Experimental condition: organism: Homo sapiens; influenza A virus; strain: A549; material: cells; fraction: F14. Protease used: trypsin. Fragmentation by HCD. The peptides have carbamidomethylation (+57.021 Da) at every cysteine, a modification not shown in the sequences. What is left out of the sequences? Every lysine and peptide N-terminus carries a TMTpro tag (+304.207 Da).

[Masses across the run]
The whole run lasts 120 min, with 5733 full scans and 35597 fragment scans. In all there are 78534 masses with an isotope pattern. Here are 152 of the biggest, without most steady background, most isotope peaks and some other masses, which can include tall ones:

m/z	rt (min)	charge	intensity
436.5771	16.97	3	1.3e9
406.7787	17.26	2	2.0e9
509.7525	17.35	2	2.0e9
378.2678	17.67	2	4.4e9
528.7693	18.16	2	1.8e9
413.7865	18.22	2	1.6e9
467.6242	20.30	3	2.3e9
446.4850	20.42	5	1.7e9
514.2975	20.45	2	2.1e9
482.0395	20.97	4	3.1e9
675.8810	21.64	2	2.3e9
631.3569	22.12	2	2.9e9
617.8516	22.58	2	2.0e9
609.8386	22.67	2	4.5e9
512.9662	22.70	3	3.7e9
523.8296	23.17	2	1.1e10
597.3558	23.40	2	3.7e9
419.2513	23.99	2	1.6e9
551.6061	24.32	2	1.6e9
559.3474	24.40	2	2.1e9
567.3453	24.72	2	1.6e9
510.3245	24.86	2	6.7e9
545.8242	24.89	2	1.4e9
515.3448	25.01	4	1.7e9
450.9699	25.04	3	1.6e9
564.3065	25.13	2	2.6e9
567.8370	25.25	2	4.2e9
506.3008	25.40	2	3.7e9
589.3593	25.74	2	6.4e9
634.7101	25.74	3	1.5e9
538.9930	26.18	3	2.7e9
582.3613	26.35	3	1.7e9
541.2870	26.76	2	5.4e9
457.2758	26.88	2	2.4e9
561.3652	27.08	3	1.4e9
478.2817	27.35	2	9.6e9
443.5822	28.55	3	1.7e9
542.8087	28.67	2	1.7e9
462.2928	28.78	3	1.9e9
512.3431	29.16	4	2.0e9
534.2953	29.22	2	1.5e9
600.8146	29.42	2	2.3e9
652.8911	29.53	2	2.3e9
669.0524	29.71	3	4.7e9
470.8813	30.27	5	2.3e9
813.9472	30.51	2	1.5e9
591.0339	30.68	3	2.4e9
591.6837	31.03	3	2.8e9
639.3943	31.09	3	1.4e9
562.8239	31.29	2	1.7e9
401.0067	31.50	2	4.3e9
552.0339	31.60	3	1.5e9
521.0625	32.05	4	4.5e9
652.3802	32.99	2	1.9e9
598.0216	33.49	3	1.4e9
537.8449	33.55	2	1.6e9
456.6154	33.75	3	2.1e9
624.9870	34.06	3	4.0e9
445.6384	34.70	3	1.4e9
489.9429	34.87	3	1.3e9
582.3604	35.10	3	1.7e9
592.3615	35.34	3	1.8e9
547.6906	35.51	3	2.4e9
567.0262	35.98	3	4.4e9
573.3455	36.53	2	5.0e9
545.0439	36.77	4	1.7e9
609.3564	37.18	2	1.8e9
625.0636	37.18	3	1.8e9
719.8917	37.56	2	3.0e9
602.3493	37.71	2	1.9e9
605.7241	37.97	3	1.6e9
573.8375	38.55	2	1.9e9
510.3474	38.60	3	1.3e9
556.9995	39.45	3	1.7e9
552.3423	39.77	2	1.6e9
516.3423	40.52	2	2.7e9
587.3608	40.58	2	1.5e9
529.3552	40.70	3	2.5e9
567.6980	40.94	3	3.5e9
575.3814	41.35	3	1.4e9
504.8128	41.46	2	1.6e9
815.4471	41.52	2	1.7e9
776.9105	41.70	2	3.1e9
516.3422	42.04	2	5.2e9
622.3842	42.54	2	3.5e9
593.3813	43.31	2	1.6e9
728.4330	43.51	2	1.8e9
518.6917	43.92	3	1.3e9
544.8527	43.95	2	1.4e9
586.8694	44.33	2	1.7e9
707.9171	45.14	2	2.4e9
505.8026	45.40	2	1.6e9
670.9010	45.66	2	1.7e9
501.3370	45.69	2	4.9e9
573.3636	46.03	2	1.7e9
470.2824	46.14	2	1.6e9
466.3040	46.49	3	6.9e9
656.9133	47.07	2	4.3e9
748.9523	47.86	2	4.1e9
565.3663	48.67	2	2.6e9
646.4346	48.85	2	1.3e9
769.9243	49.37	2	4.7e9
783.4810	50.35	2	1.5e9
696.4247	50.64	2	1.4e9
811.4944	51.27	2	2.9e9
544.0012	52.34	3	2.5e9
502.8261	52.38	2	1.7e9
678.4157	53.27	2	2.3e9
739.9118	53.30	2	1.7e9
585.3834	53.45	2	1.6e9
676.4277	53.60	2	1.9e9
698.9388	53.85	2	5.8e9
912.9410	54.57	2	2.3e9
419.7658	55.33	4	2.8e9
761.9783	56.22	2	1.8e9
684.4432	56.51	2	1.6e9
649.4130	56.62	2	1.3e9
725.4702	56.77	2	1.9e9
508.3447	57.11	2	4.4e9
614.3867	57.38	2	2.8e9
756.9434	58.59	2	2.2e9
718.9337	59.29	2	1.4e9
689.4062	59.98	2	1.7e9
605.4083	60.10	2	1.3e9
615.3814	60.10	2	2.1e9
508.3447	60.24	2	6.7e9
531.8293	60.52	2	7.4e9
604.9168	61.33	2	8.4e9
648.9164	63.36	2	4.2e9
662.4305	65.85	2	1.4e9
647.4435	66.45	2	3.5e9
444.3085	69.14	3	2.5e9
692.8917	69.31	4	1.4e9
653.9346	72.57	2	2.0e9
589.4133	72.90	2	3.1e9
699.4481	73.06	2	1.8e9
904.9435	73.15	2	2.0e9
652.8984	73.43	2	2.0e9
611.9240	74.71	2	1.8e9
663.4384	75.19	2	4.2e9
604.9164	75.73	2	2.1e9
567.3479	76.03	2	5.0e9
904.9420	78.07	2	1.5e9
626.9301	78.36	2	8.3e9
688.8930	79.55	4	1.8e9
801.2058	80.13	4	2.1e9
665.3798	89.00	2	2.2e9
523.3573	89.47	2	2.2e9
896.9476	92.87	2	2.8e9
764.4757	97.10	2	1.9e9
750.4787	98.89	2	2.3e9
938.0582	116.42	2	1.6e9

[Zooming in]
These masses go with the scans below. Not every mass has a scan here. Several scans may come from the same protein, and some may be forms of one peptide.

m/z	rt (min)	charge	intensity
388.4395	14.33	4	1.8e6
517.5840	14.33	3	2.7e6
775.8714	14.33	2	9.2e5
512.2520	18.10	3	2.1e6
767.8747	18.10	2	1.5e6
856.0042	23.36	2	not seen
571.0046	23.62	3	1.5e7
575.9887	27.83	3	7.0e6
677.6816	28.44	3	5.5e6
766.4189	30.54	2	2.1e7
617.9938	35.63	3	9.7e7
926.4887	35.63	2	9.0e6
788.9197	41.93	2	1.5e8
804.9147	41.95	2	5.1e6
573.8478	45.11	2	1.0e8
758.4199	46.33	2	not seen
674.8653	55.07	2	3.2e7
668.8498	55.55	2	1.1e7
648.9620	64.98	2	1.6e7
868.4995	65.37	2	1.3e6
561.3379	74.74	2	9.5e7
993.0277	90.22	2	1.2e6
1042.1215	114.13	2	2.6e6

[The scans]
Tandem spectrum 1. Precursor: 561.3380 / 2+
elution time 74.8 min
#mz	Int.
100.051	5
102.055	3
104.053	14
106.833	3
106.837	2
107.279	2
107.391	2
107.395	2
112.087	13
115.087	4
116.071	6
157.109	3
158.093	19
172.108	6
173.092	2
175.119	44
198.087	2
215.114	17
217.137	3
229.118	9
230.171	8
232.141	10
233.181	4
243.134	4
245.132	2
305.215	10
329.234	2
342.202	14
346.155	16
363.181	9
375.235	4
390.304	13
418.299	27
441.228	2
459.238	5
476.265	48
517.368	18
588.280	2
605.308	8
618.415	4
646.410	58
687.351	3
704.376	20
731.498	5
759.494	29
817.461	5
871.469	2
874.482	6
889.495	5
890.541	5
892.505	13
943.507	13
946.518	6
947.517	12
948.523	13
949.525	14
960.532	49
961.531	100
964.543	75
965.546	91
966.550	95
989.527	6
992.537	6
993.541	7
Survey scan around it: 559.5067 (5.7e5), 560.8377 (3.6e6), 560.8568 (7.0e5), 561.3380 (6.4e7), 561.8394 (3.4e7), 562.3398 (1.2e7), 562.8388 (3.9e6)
Identified fragments: 175.119 [y1+ +R], 232.141 [y2+ +G], 363.181 [y3+ +M], 476.265 [y4+ +L], 605.308 [y5+ +E], 704.376 [y6+ +V], 418.299 [b1+ +I], 517.368 [b2+ +V], 646.410 [b3+ +E], 759.494 [b4+ +L], 890.541 [b5+ +M], 157.109 [y1-H2O+], 158.093 [y1-NH3+], 215.114 [y2-NH3+], 346.155 [y3-NH3+], 459.238 [y4-NH3+], 588.280 [y5-NH3+], 687.351 [y6-NH3+], 390.304 [a1+], 618.415 [a3+], 731.498 [a4+], 342.202 [int VEL], 102.055 [E immonium], 104.053 [M immonium], 112.087 [R-NH3 immonium], 305.215 [intact tag]
Match: IVELMGR
Probability: 0.99
Next best: nothing close
Protein: Glycerol-3-phosphate dehydrogenase, mitochondrial (GPD2, P43304)

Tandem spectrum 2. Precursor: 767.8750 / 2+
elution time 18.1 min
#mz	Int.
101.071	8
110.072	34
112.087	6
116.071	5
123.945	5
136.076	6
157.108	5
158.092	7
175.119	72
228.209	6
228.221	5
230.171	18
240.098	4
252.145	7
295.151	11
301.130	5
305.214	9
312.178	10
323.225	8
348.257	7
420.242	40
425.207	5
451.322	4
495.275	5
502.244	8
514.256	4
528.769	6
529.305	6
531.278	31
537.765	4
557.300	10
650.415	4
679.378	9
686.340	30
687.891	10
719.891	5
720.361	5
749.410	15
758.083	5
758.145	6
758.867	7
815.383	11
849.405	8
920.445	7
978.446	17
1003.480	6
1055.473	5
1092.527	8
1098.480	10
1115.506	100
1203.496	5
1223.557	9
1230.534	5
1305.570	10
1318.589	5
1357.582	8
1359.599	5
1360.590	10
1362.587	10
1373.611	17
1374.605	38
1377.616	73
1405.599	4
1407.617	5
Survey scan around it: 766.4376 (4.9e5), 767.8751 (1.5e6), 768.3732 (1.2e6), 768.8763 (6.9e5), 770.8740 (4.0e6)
Identified fragments: 175.119 [y1+ +R], 312.178 [y2+ +H], 514.256 [y4+ +AM], 686.340 [y6+ +AT], 815.383 [y7+ +E], 978.446 [y8+ +Y], 1115.506 [y9+ +H], 420.242 [b1+ +D], 557.300 [b2+ +H], 720.361 [b3+ +Y], 849.405 [b4+ +E], 920.445 [b5+ +A], 1092.527 [b7+ +TA], 157.108 [y1-H2O+], 158.092 [y1-NH3+], 295.151 [y2-NH3+], 425.207 [y3-H2O+], 1098.480 [y9-NH3+], 1003.480 [b6-H2O+], 502.244 [b6-H2O++], 537.765 [b7-H2O++], 529.305 [a2+], 758.867 [p-H2O++], 301.130 [int HY], 110.072 [H immonium], 112.087 [R-NH3 immonium], 136.076 [Y immonium], 305.214 [intact tag]
Match: DHYEATAMHR
Probability: 0.99
Next best: nothing close
Protein: 26S proteasome non-ATPase regulatory subunit 10 (PSMD10, O75832)

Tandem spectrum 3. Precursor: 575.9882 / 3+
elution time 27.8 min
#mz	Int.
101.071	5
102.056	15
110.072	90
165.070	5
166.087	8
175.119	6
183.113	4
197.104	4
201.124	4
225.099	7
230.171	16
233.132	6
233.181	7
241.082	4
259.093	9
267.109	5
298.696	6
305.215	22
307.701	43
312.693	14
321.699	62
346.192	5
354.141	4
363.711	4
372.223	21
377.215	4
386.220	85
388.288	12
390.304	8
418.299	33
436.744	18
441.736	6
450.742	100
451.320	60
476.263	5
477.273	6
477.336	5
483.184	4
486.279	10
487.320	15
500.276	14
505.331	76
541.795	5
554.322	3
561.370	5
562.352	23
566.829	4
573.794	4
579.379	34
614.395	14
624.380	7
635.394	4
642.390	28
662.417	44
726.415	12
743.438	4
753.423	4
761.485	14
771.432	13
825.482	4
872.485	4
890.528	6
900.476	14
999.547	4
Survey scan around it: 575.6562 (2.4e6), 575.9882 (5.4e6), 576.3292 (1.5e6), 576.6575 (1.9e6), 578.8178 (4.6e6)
Identified fragments: 451.320 [y1+ +K], 579.379 [y2+ +Q], 726.415 [y3+ +M[+15.9949]], 363.711 [y3++], 825.482 [y4+ +V], 418.299 [b1+ +L], 505.331 [b2+ +S], 642.390 [b3+ +H], 321.699 [b3++], 771.432 [b4+ +E], 386.220 [b4++], 900.476 [b5+ +E], 450.742 [b5++], 999.547 [b6+ +V], 500.276 [b6++], 573.794 [b7++ +M[+15.9949]], 561.370 [y2-H2O+], 562.352 [y2-NH3+], 662.417 [y3-CH4SO+], 761.485 [y4-CH4SO+], 890.528 [y5-CH4SO+], 487.320 [b2-H2O+], 624.380 [b3-H2O+], 312.693 [b3-H2O++], 753.423 [b4-H2O+], 377.215 [b4-H2O++], 441.736 [b5-H2O++], 390.304 [a1+], 477.336 [a2+], 614.395 [a3+], 743.438 [a4+], 872.485 [a5+], 554.322 [p-CH4SO+++], 197.104 [int SH-CO], 225.099 [int SH], 241.082 [int EE-H2O], 259.093 [int EE], 267.109 [int HE], 354.141 [int SHE], 483.184 [int SHEE], 101.071 [Q immonium], 102.056 [E immonium], 110.072 [H immonium], 305.215 [intact tag]
Match: LSHEEVM[+15.9949]QK via the M+1 peak
Probability: 0.99
Next best: nothing close
Protein: Required for meiotic nuclear division protein 1 homolog (RMND1, Q9NWS8)

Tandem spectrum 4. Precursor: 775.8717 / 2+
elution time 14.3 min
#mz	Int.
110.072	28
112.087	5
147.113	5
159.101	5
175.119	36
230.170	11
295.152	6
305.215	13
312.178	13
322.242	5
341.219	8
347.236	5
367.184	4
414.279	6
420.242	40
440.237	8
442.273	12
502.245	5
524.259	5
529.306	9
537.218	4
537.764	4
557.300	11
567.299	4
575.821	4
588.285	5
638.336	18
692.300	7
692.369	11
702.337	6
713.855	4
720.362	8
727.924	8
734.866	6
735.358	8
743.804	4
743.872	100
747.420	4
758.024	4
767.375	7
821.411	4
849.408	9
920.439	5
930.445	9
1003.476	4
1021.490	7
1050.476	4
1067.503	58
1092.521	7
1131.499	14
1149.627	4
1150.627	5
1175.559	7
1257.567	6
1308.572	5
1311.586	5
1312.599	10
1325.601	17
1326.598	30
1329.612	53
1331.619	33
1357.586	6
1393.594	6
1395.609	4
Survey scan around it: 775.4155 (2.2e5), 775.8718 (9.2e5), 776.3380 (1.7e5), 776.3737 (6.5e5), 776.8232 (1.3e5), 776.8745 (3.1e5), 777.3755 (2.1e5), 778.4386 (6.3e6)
Compared with scan 2, the neutral mass is about 15.99 Da heavier. Recurring here: scan 2's b1+, b2+, b3+, b4+, b5+, b7+, y1+ and y2+. Moved by the same mass: scan 2's y6+ to 702.337, y9+ to 1131.499.
Identified fragments: 175.119 [y1+ +R], 312.178 [y2+ +H], 702.337 [y6+], 1131.499 [y9+ +HYE], 420.242 [b1+ +D], 557.300 [b2+ +H], 720.362 [b3+ +Y], 849.408 [b4+ +E], 920.439 [b5+ +A], 1021.490 [b6+ +T], 1092.521 [b7+ +A], 295.152 [y2-NH3+], 567.299 [y5-CH4SO+], 638.336 [y6-CH4SO+], 767.375 [y7-CH4SO+], 930.445 [y8-CH4SO+], 1067.503 [y9-CH4SO+], 1003.476 [b6-H2O+], 502.245 [b6-H2O++], 537.764 [b7-H2O++], 1175.559 [b8-CH4SO+], 529.306 [a2+], 692.369 [a3+], 821.411 [a4+], 743.872 [p-CH4SO++], 110.072 [H immonium], 112.087 [R-NH3 immonium], 305.215 [intact tag]
Match: DHYEATAM[+15.9949]HR
Probability: 0.99
Next best: nothing close
Protein: 26S proteasome non-ATPase regulatory subunit 10 (PSMD10, O75832)

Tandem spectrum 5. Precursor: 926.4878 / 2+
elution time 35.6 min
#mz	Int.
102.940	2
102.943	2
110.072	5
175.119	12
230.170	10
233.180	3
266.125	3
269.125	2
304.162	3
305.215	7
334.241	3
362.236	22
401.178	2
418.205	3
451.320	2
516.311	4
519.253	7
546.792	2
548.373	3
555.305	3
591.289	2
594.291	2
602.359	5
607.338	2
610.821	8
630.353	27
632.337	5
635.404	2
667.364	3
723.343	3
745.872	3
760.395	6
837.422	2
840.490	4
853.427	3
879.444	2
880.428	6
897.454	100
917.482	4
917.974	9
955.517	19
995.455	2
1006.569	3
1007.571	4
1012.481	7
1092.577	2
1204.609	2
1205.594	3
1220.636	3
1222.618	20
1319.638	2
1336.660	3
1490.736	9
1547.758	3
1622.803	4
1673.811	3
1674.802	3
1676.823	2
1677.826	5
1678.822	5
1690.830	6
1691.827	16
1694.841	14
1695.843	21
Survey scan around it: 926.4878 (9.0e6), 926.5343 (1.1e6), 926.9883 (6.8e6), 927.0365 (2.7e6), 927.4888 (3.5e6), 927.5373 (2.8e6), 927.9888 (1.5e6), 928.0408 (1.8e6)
Identified fragments: 175.119 [y1+ +R], 304.162 [y2+ +E], 418.205 [y3+ +N], 519.253 [y4+ +T], 632.337 [y5+ +I], 760.395 [y6+ +Q], 897.454 [y7+ +H], 1012.481 [y8+ +D], 1222.618 [y10+ +PL], 1336.660 [y11+ +N], 1490.736 [y13+ +PG], 745.872 [y13++], 362.236 [b1+ +G], 516.311 [b3+ +PG], 630.353 [b4+ +N], 840.490 [b6+ +PL], 955.517 [b7+ +D], 1092.577 [b8+ +H], 546.792 [b8++], 1220.636 [b9+ +Q], 610.821 [b9++], 667.364 [b10++ +I], 401.178 [y3-NH3+], 879.444 [y7-H2O+], 880.428 [y7-NH3+], 995.455 [y8-NH3+], 1204.609 [y10-H2O+], 1205.594 [y10-NH3+], 1319.638 [y11-NH3+], 334.241 [a1+], 602.359 [a4+], 917.482 [p-H2O++], 917.974 [p-NH3++], 266.125 [int HQ], 269.125 [int PGN], 591.289 [int PLDHQ], 594.291 [int PGNPLD], 110.072 [H immonium], 305.215 [intact tag]
Match: GPGNPLDHQITNER
Probability: 0.99
Next best: nothing close
Protein: Melanoma inhibitory activity protein 2 (MIA2, Q96PC5) (or a close relative)

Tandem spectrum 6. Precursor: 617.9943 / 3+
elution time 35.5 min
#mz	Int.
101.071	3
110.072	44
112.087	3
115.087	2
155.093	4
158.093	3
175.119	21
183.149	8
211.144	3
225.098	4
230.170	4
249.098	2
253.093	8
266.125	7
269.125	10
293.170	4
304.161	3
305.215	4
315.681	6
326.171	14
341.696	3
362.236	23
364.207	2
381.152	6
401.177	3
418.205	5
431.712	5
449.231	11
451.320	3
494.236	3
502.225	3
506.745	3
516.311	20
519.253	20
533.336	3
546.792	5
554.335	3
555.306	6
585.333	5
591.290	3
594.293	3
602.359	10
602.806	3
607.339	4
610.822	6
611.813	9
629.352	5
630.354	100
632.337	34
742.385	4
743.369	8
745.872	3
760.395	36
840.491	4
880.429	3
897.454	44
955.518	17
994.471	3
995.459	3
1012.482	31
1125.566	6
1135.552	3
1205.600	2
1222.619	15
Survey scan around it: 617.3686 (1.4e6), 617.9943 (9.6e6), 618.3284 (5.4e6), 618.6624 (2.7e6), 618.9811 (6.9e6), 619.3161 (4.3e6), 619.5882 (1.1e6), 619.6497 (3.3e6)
Same neutral mass as scan 5, at another charge and at about the same time. The peaks in common include scan 5's y3+, y4+, y5+, y6+, y7+, y8+, y10+ and y13++.
Identified fragments: 175.119 [y1+ +R], 304.161 [y2+ +E], 418.205 [y3+ +N], 519.253 [y4+ +T], 632.337 [y5+ +I], 760.395 [y6+ +Q], 897.454 [y7+ +H], 449.231 [y7++], 1012.482 [y8+ +D], 506.745 [y8++], 1125.566 [y9+ +L], 1222.619 [y10+ +P], 611.813 [y10++], 745.872 [y13++ +PGN], 362.236 [b1+ +G], 516.311 [b3+ +PG], 630.354 [b4+ +N], 840.491 [b6+ +PL], 955.518 [b7+ +D], 546.792 [b8++ +H], 610.822 [b9++ +Q], 158.093 [y1-NH3+], 401.177 [y3-NH3+], 502.225 [y4-NH3+], 742.385 [y6-H2O+], 743.369 [y6-NH3+], 880.429 [y7-NH3+], 994.471 [y8-H2O+], 995.459 [y8-NH3+], 1205.600 [y10-NH3+], 602.806 [y10-H2O++], 602.359 [a4+], 183.149 [int PL-CO], 211.144 [int PL], 225.098 [int DH-CO], 253.093 [int DH], 266.125 [int HQ], 269.125 [int PGN], 326.171 [int PLD], 381.152 [int DHQ], 494.236 [int LDHQ], 591.290 [int PLDHQ], 594.293 [int PGNPLD], 101.071 [Q immonium], 110.072 [H immonium], 112.087 [R-NH3 immonium], 305.215 [intact tag]
Match: GPGNPLDHQITNER
Probability: 0.99
Next best: nothing close
Protein: Melanoma inhibitory activity protein 2 (MIA2, Q96PC5) (or a close relative)

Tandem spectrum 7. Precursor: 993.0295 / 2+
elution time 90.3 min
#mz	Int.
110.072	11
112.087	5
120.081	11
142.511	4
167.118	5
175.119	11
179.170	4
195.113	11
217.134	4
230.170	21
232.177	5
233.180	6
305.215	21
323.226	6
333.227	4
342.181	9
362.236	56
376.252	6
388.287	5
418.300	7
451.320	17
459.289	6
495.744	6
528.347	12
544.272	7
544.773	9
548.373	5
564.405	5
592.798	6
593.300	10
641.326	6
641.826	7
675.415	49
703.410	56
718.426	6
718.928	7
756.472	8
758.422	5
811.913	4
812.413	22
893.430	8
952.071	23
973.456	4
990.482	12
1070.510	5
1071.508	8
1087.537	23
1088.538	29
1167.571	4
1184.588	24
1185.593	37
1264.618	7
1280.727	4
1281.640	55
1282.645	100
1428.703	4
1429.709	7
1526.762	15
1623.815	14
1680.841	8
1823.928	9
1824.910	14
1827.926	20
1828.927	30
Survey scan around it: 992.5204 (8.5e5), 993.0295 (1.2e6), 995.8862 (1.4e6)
Identified fragments: 175.119 [y1+ +R], 893.430 [y9+], 990.482 [y10+ +P], 495.744 [y10++], 1087.537 [y11+ +P], 544.272 [y11++], 1184.588 [y12+ +P], 592.798 [y12++], 1281.640 [y13+ +P], 641.326 [y13++], 1428.703 [y14+ +F], 811.913 [y16++ +PP], 362.236 [b1+ +G], 459.289 [b2+ +P], 703.410 [b4+ +PF], 973.456 [y10-NH3+], 1070.510 [y11-NH3+], 1167.571 [y12-NH3+], 1264.618 [y13-NH3+], 528.347 [a3+], 675.415 [a4+], 342.181 [int PPF], 112.087 [R-NH3 immonium], 120.081 [F immonium], 305.215 [intact tag], 544.773 [y11++ M+1], 593.300 [y12++ M+1], 641.826 [y13++ M+1], 812.413 [y16++ M+1], 1071.508 [y11-NH3+ M+1], 1088.538 [y11+ M+1], 1185.593 [y12+ M+1], 1282.645 [y13+ M+1], 1429.709 [y14+ M+1]
Match: GPPFPPPPPGAMFGASR via the M+1 peak
Probability: 0.99
Next best: nothing close
Protein: Melanoma inhibitory activity protein 2 (MIA2, Q96PC5)

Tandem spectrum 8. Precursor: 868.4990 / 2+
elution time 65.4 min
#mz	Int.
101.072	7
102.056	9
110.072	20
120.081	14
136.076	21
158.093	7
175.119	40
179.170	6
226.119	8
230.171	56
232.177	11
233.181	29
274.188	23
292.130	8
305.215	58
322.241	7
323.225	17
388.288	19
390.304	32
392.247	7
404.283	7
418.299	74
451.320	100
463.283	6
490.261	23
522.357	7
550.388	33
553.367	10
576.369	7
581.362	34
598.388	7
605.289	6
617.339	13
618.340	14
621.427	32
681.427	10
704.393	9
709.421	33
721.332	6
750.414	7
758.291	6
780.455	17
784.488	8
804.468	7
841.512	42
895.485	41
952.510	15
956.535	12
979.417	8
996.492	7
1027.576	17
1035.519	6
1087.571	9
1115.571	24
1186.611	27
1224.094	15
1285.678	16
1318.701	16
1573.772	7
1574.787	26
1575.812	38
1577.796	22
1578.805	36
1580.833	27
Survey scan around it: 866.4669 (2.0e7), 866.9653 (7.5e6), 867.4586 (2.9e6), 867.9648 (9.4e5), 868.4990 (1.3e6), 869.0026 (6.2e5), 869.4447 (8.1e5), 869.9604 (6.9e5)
Identified fragments: 451.320 [y1+ +K], 550.388 [y2+ +V], 621.427 [y3+ +A], 784.488 [y4+ +Y], 841.512 [y5+ +G], 956.535 [y6+ +D], 1027.576 [y7+ +A], 1318.701 [y9+ +YQ], 418.299 [b1+ +L], 581.362 [b2+ +Y], 709.421 [b3+ +Q], 780.455 [b4+ +A], 895.485 [b5+ +D], 952.510 [b6+ +G], 1115.571 [b7+ +Y], 1186.611 [b8+ +A], 1285.678 [b9+ +V], 390.304 [a1+], 553.367 [a2+], 681.427 [a3+], 1087.571 [a7+], 292.130 [int YQ], 101.072 [Q immonium], 136.076 [Y immonium], 305.215 [intact tag]
Match: LYQADGYAVK
Probability: 0.99
Next best: nothing close
Protein: Clusterin-associated protein 1 (CLUAP1, Q96AJ1)

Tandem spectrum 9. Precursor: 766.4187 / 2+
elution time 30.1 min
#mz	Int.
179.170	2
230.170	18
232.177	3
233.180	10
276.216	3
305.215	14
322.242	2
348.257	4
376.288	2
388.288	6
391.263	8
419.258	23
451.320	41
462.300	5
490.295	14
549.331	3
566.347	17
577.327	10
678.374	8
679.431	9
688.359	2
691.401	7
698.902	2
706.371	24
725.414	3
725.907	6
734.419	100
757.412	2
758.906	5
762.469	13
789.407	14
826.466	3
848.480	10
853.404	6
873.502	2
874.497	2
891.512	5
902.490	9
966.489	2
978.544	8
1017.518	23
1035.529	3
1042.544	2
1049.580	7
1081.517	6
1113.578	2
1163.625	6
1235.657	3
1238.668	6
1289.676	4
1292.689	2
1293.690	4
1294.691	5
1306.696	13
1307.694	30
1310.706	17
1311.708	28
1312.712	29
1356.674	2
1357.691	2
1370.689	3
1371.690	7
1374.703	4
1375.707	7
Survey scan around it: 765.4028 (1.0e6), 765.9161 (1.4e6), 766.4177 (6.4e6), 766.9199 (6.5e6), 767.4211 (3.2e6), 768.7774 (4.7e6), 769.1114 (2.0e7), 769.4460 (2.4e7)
Identified fragments: 451.320 [y1+ +K], 566.347 [y2+ +D], 679.431 [y3+ +I], 826.466 [y4+ +M[+15.9949]], 1042.544 [y6+ +SE], 1113.578 [y7+ +A], 419.258 [b1+ +N], 490.295 [b2+ +A], 577.327 [b3+ +S], 706.371 [b4+ +E], 853.404 [b5+ +M[+15.9949]], 966.489 [b6+ +I], 1081.517 [b7+ +D], 762.469 [y4-CH4SO+], 891.512 [y5-CH4SO+], 978.544 [y6-CH4SO+], 1049.580 [y7-CH4SO+], 688.359 [b4-H2O+], 789.407 [b5-CH4SO+], 902.490 [b6-CH4SO+], 1017.518 [b7-CH4SO+], 391.263 [a1+], 462.300 [a2+], 549.331 [a3+], 678.374 [a4+], 734.419 [p-CH4SO++], 757.412 [p-H2O++], 305.215 [intact tag]
Match: NASEM[+15.9949]IDK
Probability: 0.99
Next best: nothing close
Protein: ATP synthase F(1) complex subunit gamma, mitochondrial (ATP5F1C, P36542)

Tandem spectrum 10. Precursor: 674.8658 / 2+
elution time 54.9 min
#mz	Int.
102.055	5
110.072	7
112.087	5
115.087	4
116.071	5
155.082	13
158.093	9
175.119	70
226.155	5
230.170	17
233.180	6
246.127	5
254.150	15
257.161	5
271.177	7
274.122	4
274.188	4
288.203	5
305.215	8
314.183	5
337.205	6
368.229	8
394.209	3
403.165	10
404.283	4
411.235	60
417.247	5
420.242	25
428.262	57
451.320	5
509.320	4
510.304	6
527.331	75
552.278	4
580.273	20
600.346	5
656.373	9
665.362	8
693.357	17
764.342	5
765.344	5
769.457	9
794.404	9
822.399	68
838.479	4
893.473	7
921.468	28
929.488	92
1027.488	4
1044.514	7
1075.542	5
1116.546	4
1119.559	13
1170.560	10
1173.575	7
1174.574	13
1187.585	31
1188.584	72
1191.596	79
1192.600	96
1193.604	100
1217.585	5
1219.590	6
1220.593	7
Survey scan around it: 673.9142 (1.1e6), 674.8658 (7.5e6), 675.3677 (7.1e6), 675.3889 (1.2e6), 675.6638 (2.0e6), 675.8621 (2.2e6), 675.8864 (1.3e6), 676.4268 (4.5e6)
Identified fragments: 175.119 [y1+ +R], 274.188 [y2+ +V], 428.262 [y4+ +PG], 527.331 [y5+ +V], 656.373 [y6+ +E], 769.457 [y7+ +I], 929.488 [y8+ +C], 420.242 [b1+ +D], 580.273 [b2+ +C], 693.357 [b3+ +I], 822.399 [b4+ +E], 921.468 [b5+ +V], 1075.542 [b7+ +PG], 158.093 [y1-NH3+], 257.161 [y2-NH3+], 314.183 [y3-NH3+], 411.235 [y4-NH3+], 510.304 [y5-NH3+], 552.278 [a2+], 665.362 [a3+], 794.404 [a4+], 893.473 [a5+], 155.082 [int PG], 246.127 [int CI-CO], 254.150 [int VPG], 274.122 [int CI], 403.165 [int CIE], 102.055 [E immonium], 112.087 [R-NH3 immonium], 305.215 [intact tag]
Match: DCIEVPGVR
Probability: 0.99
Next best: nothing close
Protein: VIP36-like protein (LMAN2L, Q9H0V9)

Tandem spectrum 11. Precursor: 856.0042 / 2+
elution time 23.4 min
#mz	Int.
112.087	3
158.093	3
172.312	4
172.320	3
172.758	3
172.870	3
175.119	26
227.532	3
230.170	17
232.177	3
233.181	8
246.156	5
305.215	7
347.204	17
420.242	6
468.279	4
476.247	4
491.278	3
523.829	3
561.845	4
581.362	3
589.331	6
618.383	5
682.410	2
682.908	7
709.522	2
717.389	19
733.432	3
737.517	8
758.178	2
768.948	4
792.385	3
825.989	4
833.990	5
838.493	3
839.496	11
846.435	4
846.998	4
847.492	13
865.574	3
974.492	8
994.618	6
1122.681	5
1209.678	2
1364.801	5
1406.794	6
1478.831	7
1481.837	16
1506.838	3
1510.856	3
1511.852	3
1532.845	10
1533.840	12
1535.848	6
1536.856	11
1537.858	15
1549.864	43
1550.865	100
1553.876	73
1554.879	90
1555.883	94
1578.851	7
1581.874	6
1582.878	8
Identified fragments: 175.119 [y1+ +R], 246.156 [y2+ +A], 347.204 [y3+ +T], 476.247 [y4+ +E], 589.331 [y5+ +L], 717.389 [y6+ +Q], 846.435 [y7+ +E], 974.492 [y8+ +Q], 737.517 [b1+ +K], 865.574 [b2+ +Q], 994.618 [b3+ +E], 1122.681 [b4+ +Q], 561.845 [b4++], 618.383 [b5++ +L], 1364.801 [b6+ +E], 682.908 [b6++], 733.432 [b7++ +T], 768.948 [b8++ +A], 158.093 [y1-NH3+], 709.522 [a1+], 846.998 [p-H2O++], 847.492 [p-NH3++], 112.087 [R-NH3 immonium], 305.215 [intact tag]
Match: KQEQLETAR
Probability: 0.99
Next best: nothing close
Protein: Glycerol-3-phosphate dehydrogenase, mitochondrial (GPD2, P43304)

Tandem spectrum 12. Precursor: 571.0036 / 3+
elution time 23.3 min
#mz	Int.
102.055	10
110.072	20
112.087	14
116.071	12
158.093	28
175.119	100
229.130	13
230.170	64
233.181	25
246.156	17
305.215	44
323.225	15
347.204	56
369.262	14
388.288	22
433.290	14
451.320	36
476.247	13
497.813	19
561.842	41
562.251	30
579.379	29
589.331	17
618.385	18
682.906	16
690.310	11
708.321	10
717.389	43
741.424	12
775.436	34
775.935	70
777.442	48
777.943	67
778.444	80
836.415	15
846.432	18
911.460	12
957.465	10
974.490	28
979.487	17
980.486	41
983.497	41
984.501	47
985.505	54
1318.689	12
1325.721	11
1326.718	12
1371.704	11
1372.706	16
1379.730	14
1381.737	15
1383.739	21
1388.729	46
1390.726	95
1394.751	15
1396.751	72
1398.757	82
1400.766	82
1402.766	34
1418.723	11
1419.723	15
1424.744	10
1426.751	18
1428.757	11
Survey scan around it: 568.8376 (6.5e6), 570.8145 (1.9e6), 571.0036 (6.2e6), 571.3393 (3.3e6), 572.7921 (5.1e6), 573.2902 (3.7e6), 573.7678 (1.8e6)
The same neutral mass as scan 11, in a different charge state and at about the same time. Shared peaks include that scan's y1+, y2+, y3+, y4+, y5+, y6+, y7+ and y8+.
Identified fragments: 175.119 [y1+ +R], 246.156 [y2+ +A], 347.204 [y3+ +T], 476.247 [y4+ +E], 589.331 [y5+ +L], 717.389 [y6+ +Q], 846.432 [y7+ +E], 974.490 [y8+ +Q], 369.262 [b1++ +K], 433.290 [b2++ +Q], 497.813 [b3++ +E], 561.842 [b4++ +Q], 618.385 [b5++ +L], 682.906 [b6++ +E], 158.093 [y1-NH3+], 229.130 [y2-NH3+], 957.465 [y8-NH3+], 102.055 [E immonium], 112.087 [R-NH3 immonium], 305.215 [intact tag]
Match: KQEQLETAR
Probability: 0.99
Next best: nothing close
Protein: Glycerol-3-phosphate dehydrogenase, mitochondrial (GPD2, P43304)

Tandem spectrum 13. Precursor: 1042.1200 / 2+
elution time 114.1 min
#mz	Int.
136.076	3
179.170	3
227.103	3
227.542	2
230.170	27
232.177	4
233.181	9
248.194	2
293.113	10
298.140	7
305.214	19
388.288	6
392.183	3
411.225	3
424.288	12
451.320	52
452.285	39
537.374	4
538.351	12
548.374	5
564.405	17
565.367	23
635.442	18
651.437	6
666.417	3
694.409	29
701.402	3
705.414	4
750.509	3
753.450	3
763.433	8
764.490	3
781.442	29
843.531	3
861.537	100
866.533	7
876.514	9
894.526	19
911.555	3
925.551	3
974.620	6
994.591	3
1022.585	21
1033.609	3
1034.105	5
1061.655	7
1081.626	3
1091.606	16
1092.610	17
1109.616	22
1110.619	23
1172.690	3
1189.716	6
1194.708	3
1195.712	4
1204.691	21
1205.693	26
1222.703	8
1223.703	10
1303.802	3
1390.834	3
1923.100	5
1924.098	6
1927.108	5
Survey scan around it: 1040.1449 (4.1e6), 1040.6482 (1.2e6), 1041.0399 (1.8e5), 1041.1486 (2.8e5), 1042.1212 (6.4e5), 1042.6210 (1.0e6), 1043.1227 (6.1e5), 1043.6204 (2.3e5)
Identified fragments: 451.320 [y1+ +K], 564.405 [y2+ +L], 635.442 [y3+ +A], 764.490 [y4+ +E], 861.537 [y5+ +P], 974.620 [y6+ +I], 1061.655 [y7+ +S], 1189.716 [y8+ +Q], 452.285 [b1+ +F], 565.367 [b2+ +I], 694.409 [b3+ +E], 781.442 [b4+ +S], 894.526 [b5+ +I], 1022.585 [b6+ +Q], 1109.616 [b7+ +S], 1222.703 [b8+ +I], 843.531 [y5-H2O+], 1172.690 [y8-NH3+], 763.433 [b4-H2O+], 876.514 [b5-H2O+], 1091.606 [b7-H2O+], 1204.691 [b8-H2O+], 424.288 [a1+], 537.374 [a2+], 666.417 [a3+], 753.450 [a4+], 866.533 [a5+], 994.591 [a6+], 1081.626 [a7+], 1194.708 [a8+], 1033.609 [p-NH3++], 227.103 [int PE], 298.140 [int PEA], 411.225 [int IPEA], 305.214 [intact tag], 1034.105 [p-NH3++ M+1], 1092.610 [b7-H2O+ M+1], 1110.619 [b7+ M+1], 1195.712 [a8+ M+1], 1205.693 [b8-H2O+ M+1], 1223.703 [b8+ M+1]
Match: FIESIQSIPEALK
Probability: 0.99
Next best: nothing close
Protein: Required for meiotic nuclear division protein 1 homolog (RMND1, Q9NWS8)

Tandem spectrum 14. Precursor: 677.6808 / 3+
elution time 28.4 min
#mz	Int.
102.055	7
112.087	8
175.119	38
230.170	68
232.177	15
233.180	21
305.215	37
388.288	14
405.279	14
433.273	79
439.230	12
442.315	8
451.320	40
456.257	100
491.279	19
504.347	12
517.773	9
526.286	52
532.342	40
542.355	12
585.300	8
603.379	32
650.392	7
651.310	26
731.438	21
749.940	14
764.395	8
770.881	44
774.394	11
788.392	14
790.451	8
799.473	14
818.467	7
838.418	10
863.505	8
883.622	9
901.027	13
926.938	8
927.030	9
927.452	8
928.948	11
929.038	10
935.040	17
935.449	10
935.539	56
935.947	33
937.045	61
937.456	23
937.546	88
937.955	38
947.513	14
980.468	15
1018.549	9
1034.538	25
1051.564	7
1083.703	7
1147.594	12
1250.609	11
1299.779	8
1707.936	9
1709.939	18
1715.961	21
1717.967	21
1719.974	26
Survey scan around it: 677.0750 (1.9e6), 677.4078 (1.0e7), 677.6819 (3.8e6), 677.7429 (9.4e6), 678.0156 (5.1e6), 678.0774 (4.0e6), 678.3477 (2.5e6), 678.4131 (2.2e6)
Identified fragments: 175.119 [y1+ +R], 456.257 [y4+ +PPS], 585.300 [y5+ +E], 1051.564 [y9+], 526.286 [y9++], 770.881 [y13++], 491.279 [b2+ +AD], 651.310 [b3+ +C], 764.395 [b4+ +I], 980.468 [b6+ +SE], 788.392 [b11++], 439.230 [y4-NH3+], 838.418 [y7-NH3+], 1034.538 [y9-NH3+], 517.773 [y9-NH3++], 1250.609 [y11-NH3+], 102.055 [E immonium], 112.087 [R-NH3 immonium], 305.215 [intact tag]
Match: ADCISEPVNREPPSR
Probability: 0.99
Next best: nothing close
Protein: Glycerol-3-phosphate dehydrogenase, mitochondrial (GPD2, P43304)

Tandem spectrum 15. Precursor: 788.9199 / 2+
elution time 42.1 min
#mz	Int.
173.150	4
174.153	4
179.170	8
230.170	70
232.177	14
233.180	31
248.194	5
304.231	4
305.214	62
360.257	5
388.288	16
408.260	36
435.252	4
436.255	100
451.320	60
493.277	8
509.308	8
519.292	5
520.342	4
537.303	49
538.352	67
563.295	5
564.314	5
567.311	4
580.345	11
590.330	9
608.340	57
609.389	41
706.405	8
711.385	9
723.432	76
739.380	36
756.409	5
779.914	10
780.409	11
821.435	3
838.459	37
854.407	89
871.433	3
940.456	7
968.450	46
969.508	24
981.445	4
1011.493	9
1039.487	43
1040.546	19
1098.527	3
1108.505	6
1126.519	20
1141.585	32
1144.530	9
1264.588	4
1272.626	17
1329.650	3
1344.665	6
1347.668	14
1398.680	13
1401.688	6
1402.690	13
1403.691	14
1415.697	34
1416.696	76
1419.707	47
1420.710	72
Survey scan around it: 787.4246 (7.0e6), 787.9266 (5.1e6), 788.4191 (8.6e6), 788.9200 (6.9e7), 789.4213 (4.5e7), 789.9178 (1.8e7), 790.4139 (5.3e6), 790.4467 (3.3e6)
Identified fragments: 451.320 [y1+ +K], 538.352 [y2+ +S], 609.389 [y3+ +A], 723.432 [y4+ +N], 838.459 [y5+ +D], 969.508 [y6+ +M], 1040.546 [y7+ +A], 1141.585 [y8+ +T], 436.255 [b1+ +M], 537.303 [b2+ +T], 608.340 [b3+ +A], 739.380 [b4+ +M], 854.407 [b5+ +D], 968.450 [b6+ +N], 1039.487 [b7+ +A], 1126.519 [b8+ +S], 520.342 [y2-H2O+], 706.405 [y4-NH3+], 821.435 [y5-NH3+], 519.292 [b2-H2O+], 590.330 [b3-H2O+], 1108.505 [b8-H2O+], 408.260 [a1+], 509.308 [a2+], 580.345 [a3+], 711.385 [a4+], 940.456 [a6+], 1011.493 [a7+], 1098.527 [a8+], 779.914 [p-H2O++], 780.409 [p-NH3++], 305.214 [intact tag]
Match: MTAMDNASK
Probability: 0.99
Next best: nothing close
Protein: ATP synthase F(1) complex subunit gamma, mitochondrial (ATP5F1C, P36542)

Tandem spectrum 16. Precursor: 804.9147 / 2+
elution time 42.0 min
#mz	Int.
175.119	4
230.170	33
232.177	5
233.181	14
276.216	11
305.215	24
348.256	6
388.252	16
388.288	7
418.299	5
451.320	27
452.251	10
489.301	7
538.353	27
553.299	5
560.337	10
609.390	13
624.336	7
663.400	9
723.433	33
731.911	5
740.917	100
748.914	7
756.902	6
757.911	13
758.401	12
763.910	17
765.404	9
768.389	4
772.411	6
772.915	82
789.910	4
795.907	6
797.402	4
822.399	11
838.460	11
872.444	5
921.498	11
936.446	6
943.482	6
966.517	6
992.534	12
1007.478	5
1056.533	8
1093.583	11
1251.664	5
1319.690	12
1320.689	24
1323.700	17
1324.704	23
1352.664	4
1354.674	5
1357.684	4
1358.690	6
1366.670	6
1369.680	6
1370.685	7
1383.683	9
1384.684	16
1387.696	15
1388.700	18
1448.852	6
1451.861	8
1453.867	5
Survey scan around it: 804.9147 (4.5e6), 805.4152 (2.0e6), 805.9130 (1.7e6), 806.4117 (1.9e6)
Relative to scan 15, the neutral mass is about 31.99 Da heavier. Recurring here: scan 15's y1+, y2+, y3+, y4+ and y5+.
Identified fragments: 451.320 [y1+ +K], 538.353 [y2+ +S], 609.390 [y3+ +A], 723.433 [y4+ +N], 838.460 [y5+ +D], 1056.533 [y7+ +AM[+15.9949]], 452.251 [b1+ +M[+15.9949]], 553.299 [b2+ +T], 624.336 [b3+ +A], 921.498 [y6-CH4SO+], 992.534 [y7-CH4SO+], 1093.583 [y8-CH4SO+], 489.301 [b2-CH4SO+], 560.337 [b3-CH4SO+], 822.399 [b5-CH4SO+], 936.446 [b6-CH4SO+], 1007.478 [b7-CH4SO+], 772.915 [p-CH4SO++], 795.907 [p-H2O++], 305.215 [intact tag]
Match: M[+15.9949]TAM[+15.9949]DNASK
Probability: 0.99
Next best: nothing close
Protein: ATP synthase F(1) complex subunit gamma, mitochondrial (ATP5F1C, P36542)

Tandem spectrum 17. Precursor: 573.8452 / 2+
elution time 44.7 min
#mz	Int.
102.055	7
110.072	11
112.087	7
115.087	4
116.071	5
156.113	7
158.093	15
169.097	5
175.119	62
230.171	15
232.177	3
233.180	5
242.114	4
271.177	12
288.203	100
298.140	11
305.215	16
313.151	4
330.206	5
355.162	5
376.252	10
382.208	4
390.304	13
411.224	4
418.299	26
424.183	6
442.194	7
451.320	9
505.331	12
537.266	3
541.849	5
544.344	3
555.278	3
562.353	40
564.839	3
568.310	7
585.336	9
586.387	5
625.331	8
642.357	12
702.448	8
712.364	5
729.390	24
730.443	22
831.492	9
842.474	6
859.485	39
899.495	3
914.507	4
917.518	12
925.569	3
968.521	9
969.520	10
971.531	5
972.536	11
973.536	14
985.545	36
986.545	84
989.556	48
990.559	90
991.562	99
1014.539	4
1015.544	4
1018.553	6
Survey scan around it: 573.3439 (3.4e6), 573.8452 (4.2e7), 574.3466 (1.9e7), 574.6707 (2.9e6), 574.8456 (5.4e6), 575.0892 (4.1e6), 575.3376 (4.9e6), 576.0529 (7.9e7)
Identified fragments: 175.119 [y1+ +R], 288.203 [y2+ +L], 585.336 [y5+ +PAE], 642.357 [y6+ +G], 729.390 [y7+ +S], 418.299 [b1+ +L], 505.331 [b2+ +S], 562.353 [b3+ +G], 730.443 [b5+ +PA], 859.485 [b6+ +E], 158.093 [y1-NH3+], 271.177 [y2-NH3+], 568.310 [y5-NH3+], 625.331 [y6-NH3+], 712.364 [y7-NH3+], 544.344 [b3-H2O+], 390.304 [a1+], 702.448 [a5+], 831.492 [a6+], 564.839 [p-H2O++], 242.114 [int SGP], 298.140 [int PAE], 313.151 [int SGPA], 355.162 [int GPAE], 411.224 [int PAEL], 102.055 [E immonium], 112.087 [R-NH3 immonium], 305.215 [intact tag]
Match: LSGPAELR
Probability: 0.99
Next best: nothing close
Protein: Melanoma inhibitory activity protein 2 (MIA2, Q96PC5) (or a close relative)

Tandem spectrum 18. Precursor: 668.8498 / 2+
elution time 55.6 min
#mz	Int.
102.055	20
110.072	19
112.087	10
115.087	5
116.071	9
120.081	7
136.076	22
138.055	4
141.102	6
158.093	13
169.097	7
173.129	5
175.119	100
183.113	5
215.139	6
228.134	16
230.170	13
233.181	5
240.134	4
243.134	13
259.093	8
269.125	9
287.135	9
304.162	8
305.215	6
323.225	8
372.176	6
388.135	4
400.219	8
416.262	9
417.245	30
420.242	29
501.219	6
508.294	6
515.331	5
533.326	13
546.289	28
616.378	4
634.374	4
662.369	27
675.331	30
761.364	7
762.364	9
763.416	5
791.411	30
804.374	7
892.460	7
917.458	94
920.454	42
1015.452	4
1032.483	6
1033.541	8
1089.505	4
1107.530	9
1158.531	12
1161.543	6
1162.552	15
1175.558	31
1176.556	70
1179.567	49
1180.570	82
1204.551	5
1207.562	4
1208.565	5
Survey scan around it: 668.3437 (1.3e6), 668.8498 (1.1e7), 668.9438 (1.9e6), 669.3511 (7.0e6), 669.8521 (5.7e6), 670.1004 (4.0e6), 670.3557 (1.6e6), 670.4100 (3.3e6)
Identified fragments: 175.119 [y1+ +R], 304.162 [y2+ +E], 417.245 [y3+ +L], 546.289 [y4+ +E], 675.331 [y5+ +E], 804.374 [y6+ +E], 917.458 [y7+ +L], 420.242 [b1+ +D], 533.326 [b2+ +L], 662.369 [b3+ +E], 791.411 [b4+ +E], 920.454 [b5+ +E], 1033.541 [b6+ +L], 158.093 [y1-NH3+], 287.135 [y2-NH3+], 400.219 [y3-NH3+], 634.374 [a3+], 763.416 [a4+], 892.460 [a5+], 215.139 [int LE-CO], 243.134 [int LE], 259.093 [int EE], 372.176 [int LEE], 388.135 [int EEE], 501.219 [int LEEE], 102.055 [E immonium], 112.087 [R-NH3 immonium], 305.215 [intact tag]
Match: DLEEELER
Probability: 0.99
Next best: nothing close
Protein: Melanoma inhibitory activity protein 2 (MIA2, Q96PC5) (or a close relative)

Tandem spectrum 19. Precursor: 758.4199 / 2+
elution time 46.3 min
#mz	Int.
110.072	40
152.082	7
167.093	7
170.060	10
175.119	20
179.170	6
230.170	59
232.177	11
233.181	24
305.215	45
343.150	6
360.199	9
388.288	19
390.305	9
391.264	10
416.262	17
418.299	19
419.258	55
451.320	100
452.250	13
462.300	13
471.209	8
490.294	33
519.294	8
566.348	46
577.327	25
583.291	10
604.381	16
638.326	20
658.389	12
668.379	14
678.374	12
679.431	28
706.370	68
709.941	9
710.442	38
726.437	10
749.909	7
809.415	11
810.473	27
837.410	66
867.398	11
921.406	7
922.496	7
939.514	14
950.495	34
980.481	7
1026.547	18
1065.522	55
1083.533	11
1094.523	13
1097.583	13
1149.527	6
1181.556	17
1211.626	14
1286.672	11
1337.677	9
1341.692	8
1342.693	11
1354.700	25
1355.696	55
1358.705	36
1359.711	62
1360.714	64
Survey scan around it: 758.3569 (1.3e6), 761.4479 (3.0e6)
Compared with scan 9, the neutral mass is about 16.00 Da lighter. Recurring here: that scan's b1+, b2+, b3+, b4+, y1+, y2+ and y3+. Moved by the same mass: scan 9's b5+ to 837.410, b6+ to 950.495, b7+ to 1065.522, y4+ to 810.473, y6+ to 1026.547.
Identified fragments: 451.320 [y1+ +K], 566.348 [y2+ +D], 679.431 [y3+ +I], 810.473 [y4+ +M], 939.514 [y5+ +E], 1026.547 [y6+ +S], 1097.583 [y7+ +A], 419.258 [b1+ +N], 490.294 [b2+ +A], 577.327 [b3+ +S], 706.370 [b4+ +E], 837.410 [b5+ +M], 950.495 [b6+ +I], 1065.522 [b7+ +D], 922.496 [y5-NH3+], 391.264 [a1+], 462.300 [a2+], 678.374 [a4+], 809.415 [a5+], 749.909 [p-NH3++], 305.215 [intact tag]
Match: NASEMIDK
Probability: 0.99
Next best: nothing close
Protein: ATP synthase F(1) complex subunit gamma, mitochondrial (ATP5F1C, P36542)

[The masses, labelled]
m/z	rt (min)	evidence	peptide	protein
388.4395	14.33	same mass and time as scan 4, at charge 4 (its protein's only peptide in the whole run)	DHYEATAM[+15.9949]HR	PSMD10 (rests on one peptide)
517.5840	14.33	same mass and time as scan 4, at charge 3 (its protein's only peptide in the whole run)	DHYEATAM[+15.9949]HR	PSMD10 (rests on one peptide)
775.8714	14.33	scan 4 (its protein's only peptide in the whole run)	DHYEATAM[+15.9949]HR	PSMD10 (rests on one peptide)
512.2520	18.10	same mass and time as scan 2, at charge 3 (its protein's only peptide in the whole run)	DHYEATAMHR	PSMD10 (rests on one peptide)
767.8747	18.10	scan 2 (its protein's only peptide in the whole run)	DHYEATAMHR	PSMD10 (rests on one peptide)
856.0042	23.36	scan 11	KQEQLETAR	GPD2
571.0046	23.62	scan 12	KQEQLETAR	GPD2
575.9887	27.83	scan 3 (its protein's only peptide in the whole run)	LSHEEVM[+15.9949]QK via the M+1 peak	RMND1 (rests on one peptide)
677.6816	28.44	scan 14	ADCISEPVNREPPSR	GPD2
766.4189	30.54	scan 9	NASEM[+15.9949]IDK	ATP5F1C
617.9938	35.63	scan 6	GPGNPLDHQITNER	MIA2 (or a close relative)
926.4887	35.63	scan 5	GPGNPLDHQITNER	MIA2 (or a close relative)
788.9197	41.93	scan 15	MTAMDNASK	ATP5F1C
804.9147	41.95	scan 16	M[+15.9949]TAM[+15.9949]DNASK	ATP5F1C
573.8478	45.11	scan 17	LSGPAELR	MIA2 (or a close relative)
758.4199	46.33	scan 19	NASEMIDK	ATP5F1C
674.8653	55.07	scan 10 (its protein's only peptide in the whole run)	DCIEVPGVR	LMAN2L (rests on one peptide)
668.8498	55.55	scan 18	DLEEELER	MIA2 (or a close relative)
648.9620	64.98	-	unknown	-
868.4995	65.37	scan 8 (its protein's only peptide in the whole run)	LYQADGYAVK	CLUAP1 (rests on one peptide)
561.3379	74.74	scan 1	IVELMGR	GPD2
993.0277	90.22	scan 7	GPPFPPPPPGAMFGASR via the M+1 peak	MIA2
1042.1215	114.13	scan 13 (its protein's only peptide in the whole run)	FIESIQSIPEALK	RMND1 (rests on one peptide)

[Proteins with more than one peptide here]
- Scans 1, 11, 12 and 14: 3 peptides of Glycerol-3-phosphate dehydrogenase, mitochondrial (GPD2, P43304). These scans cover residues 43-57, 573-579 and 588-596 of its 727 residues.
- Scans 3 and 13: 2 peptides of Required for meiotic nuclear division protein 1 homolog (RMND1, Q9NWS8). These scans cover residues 325-337 and 344-352 of its 449 residues.
- Scans 5, 6, 7, 17 and 18: 4 peptides of Melanoma inhibitory activity protein 2 (MIA2, Q96PC5). These scans cover residues 1045-1052, 1169-1182, 1242-1249 and 1324-1340 of its 1412 residues. 3 of the peptides could also come from a close relative.
- Scans 9, 15, 16 and 19: 2 peptides of ATP synthase F(1) complex subunit gamma, mitochondrial (ATP5F1C, P36542). These scans cover residues 254-270 of its 298 residues.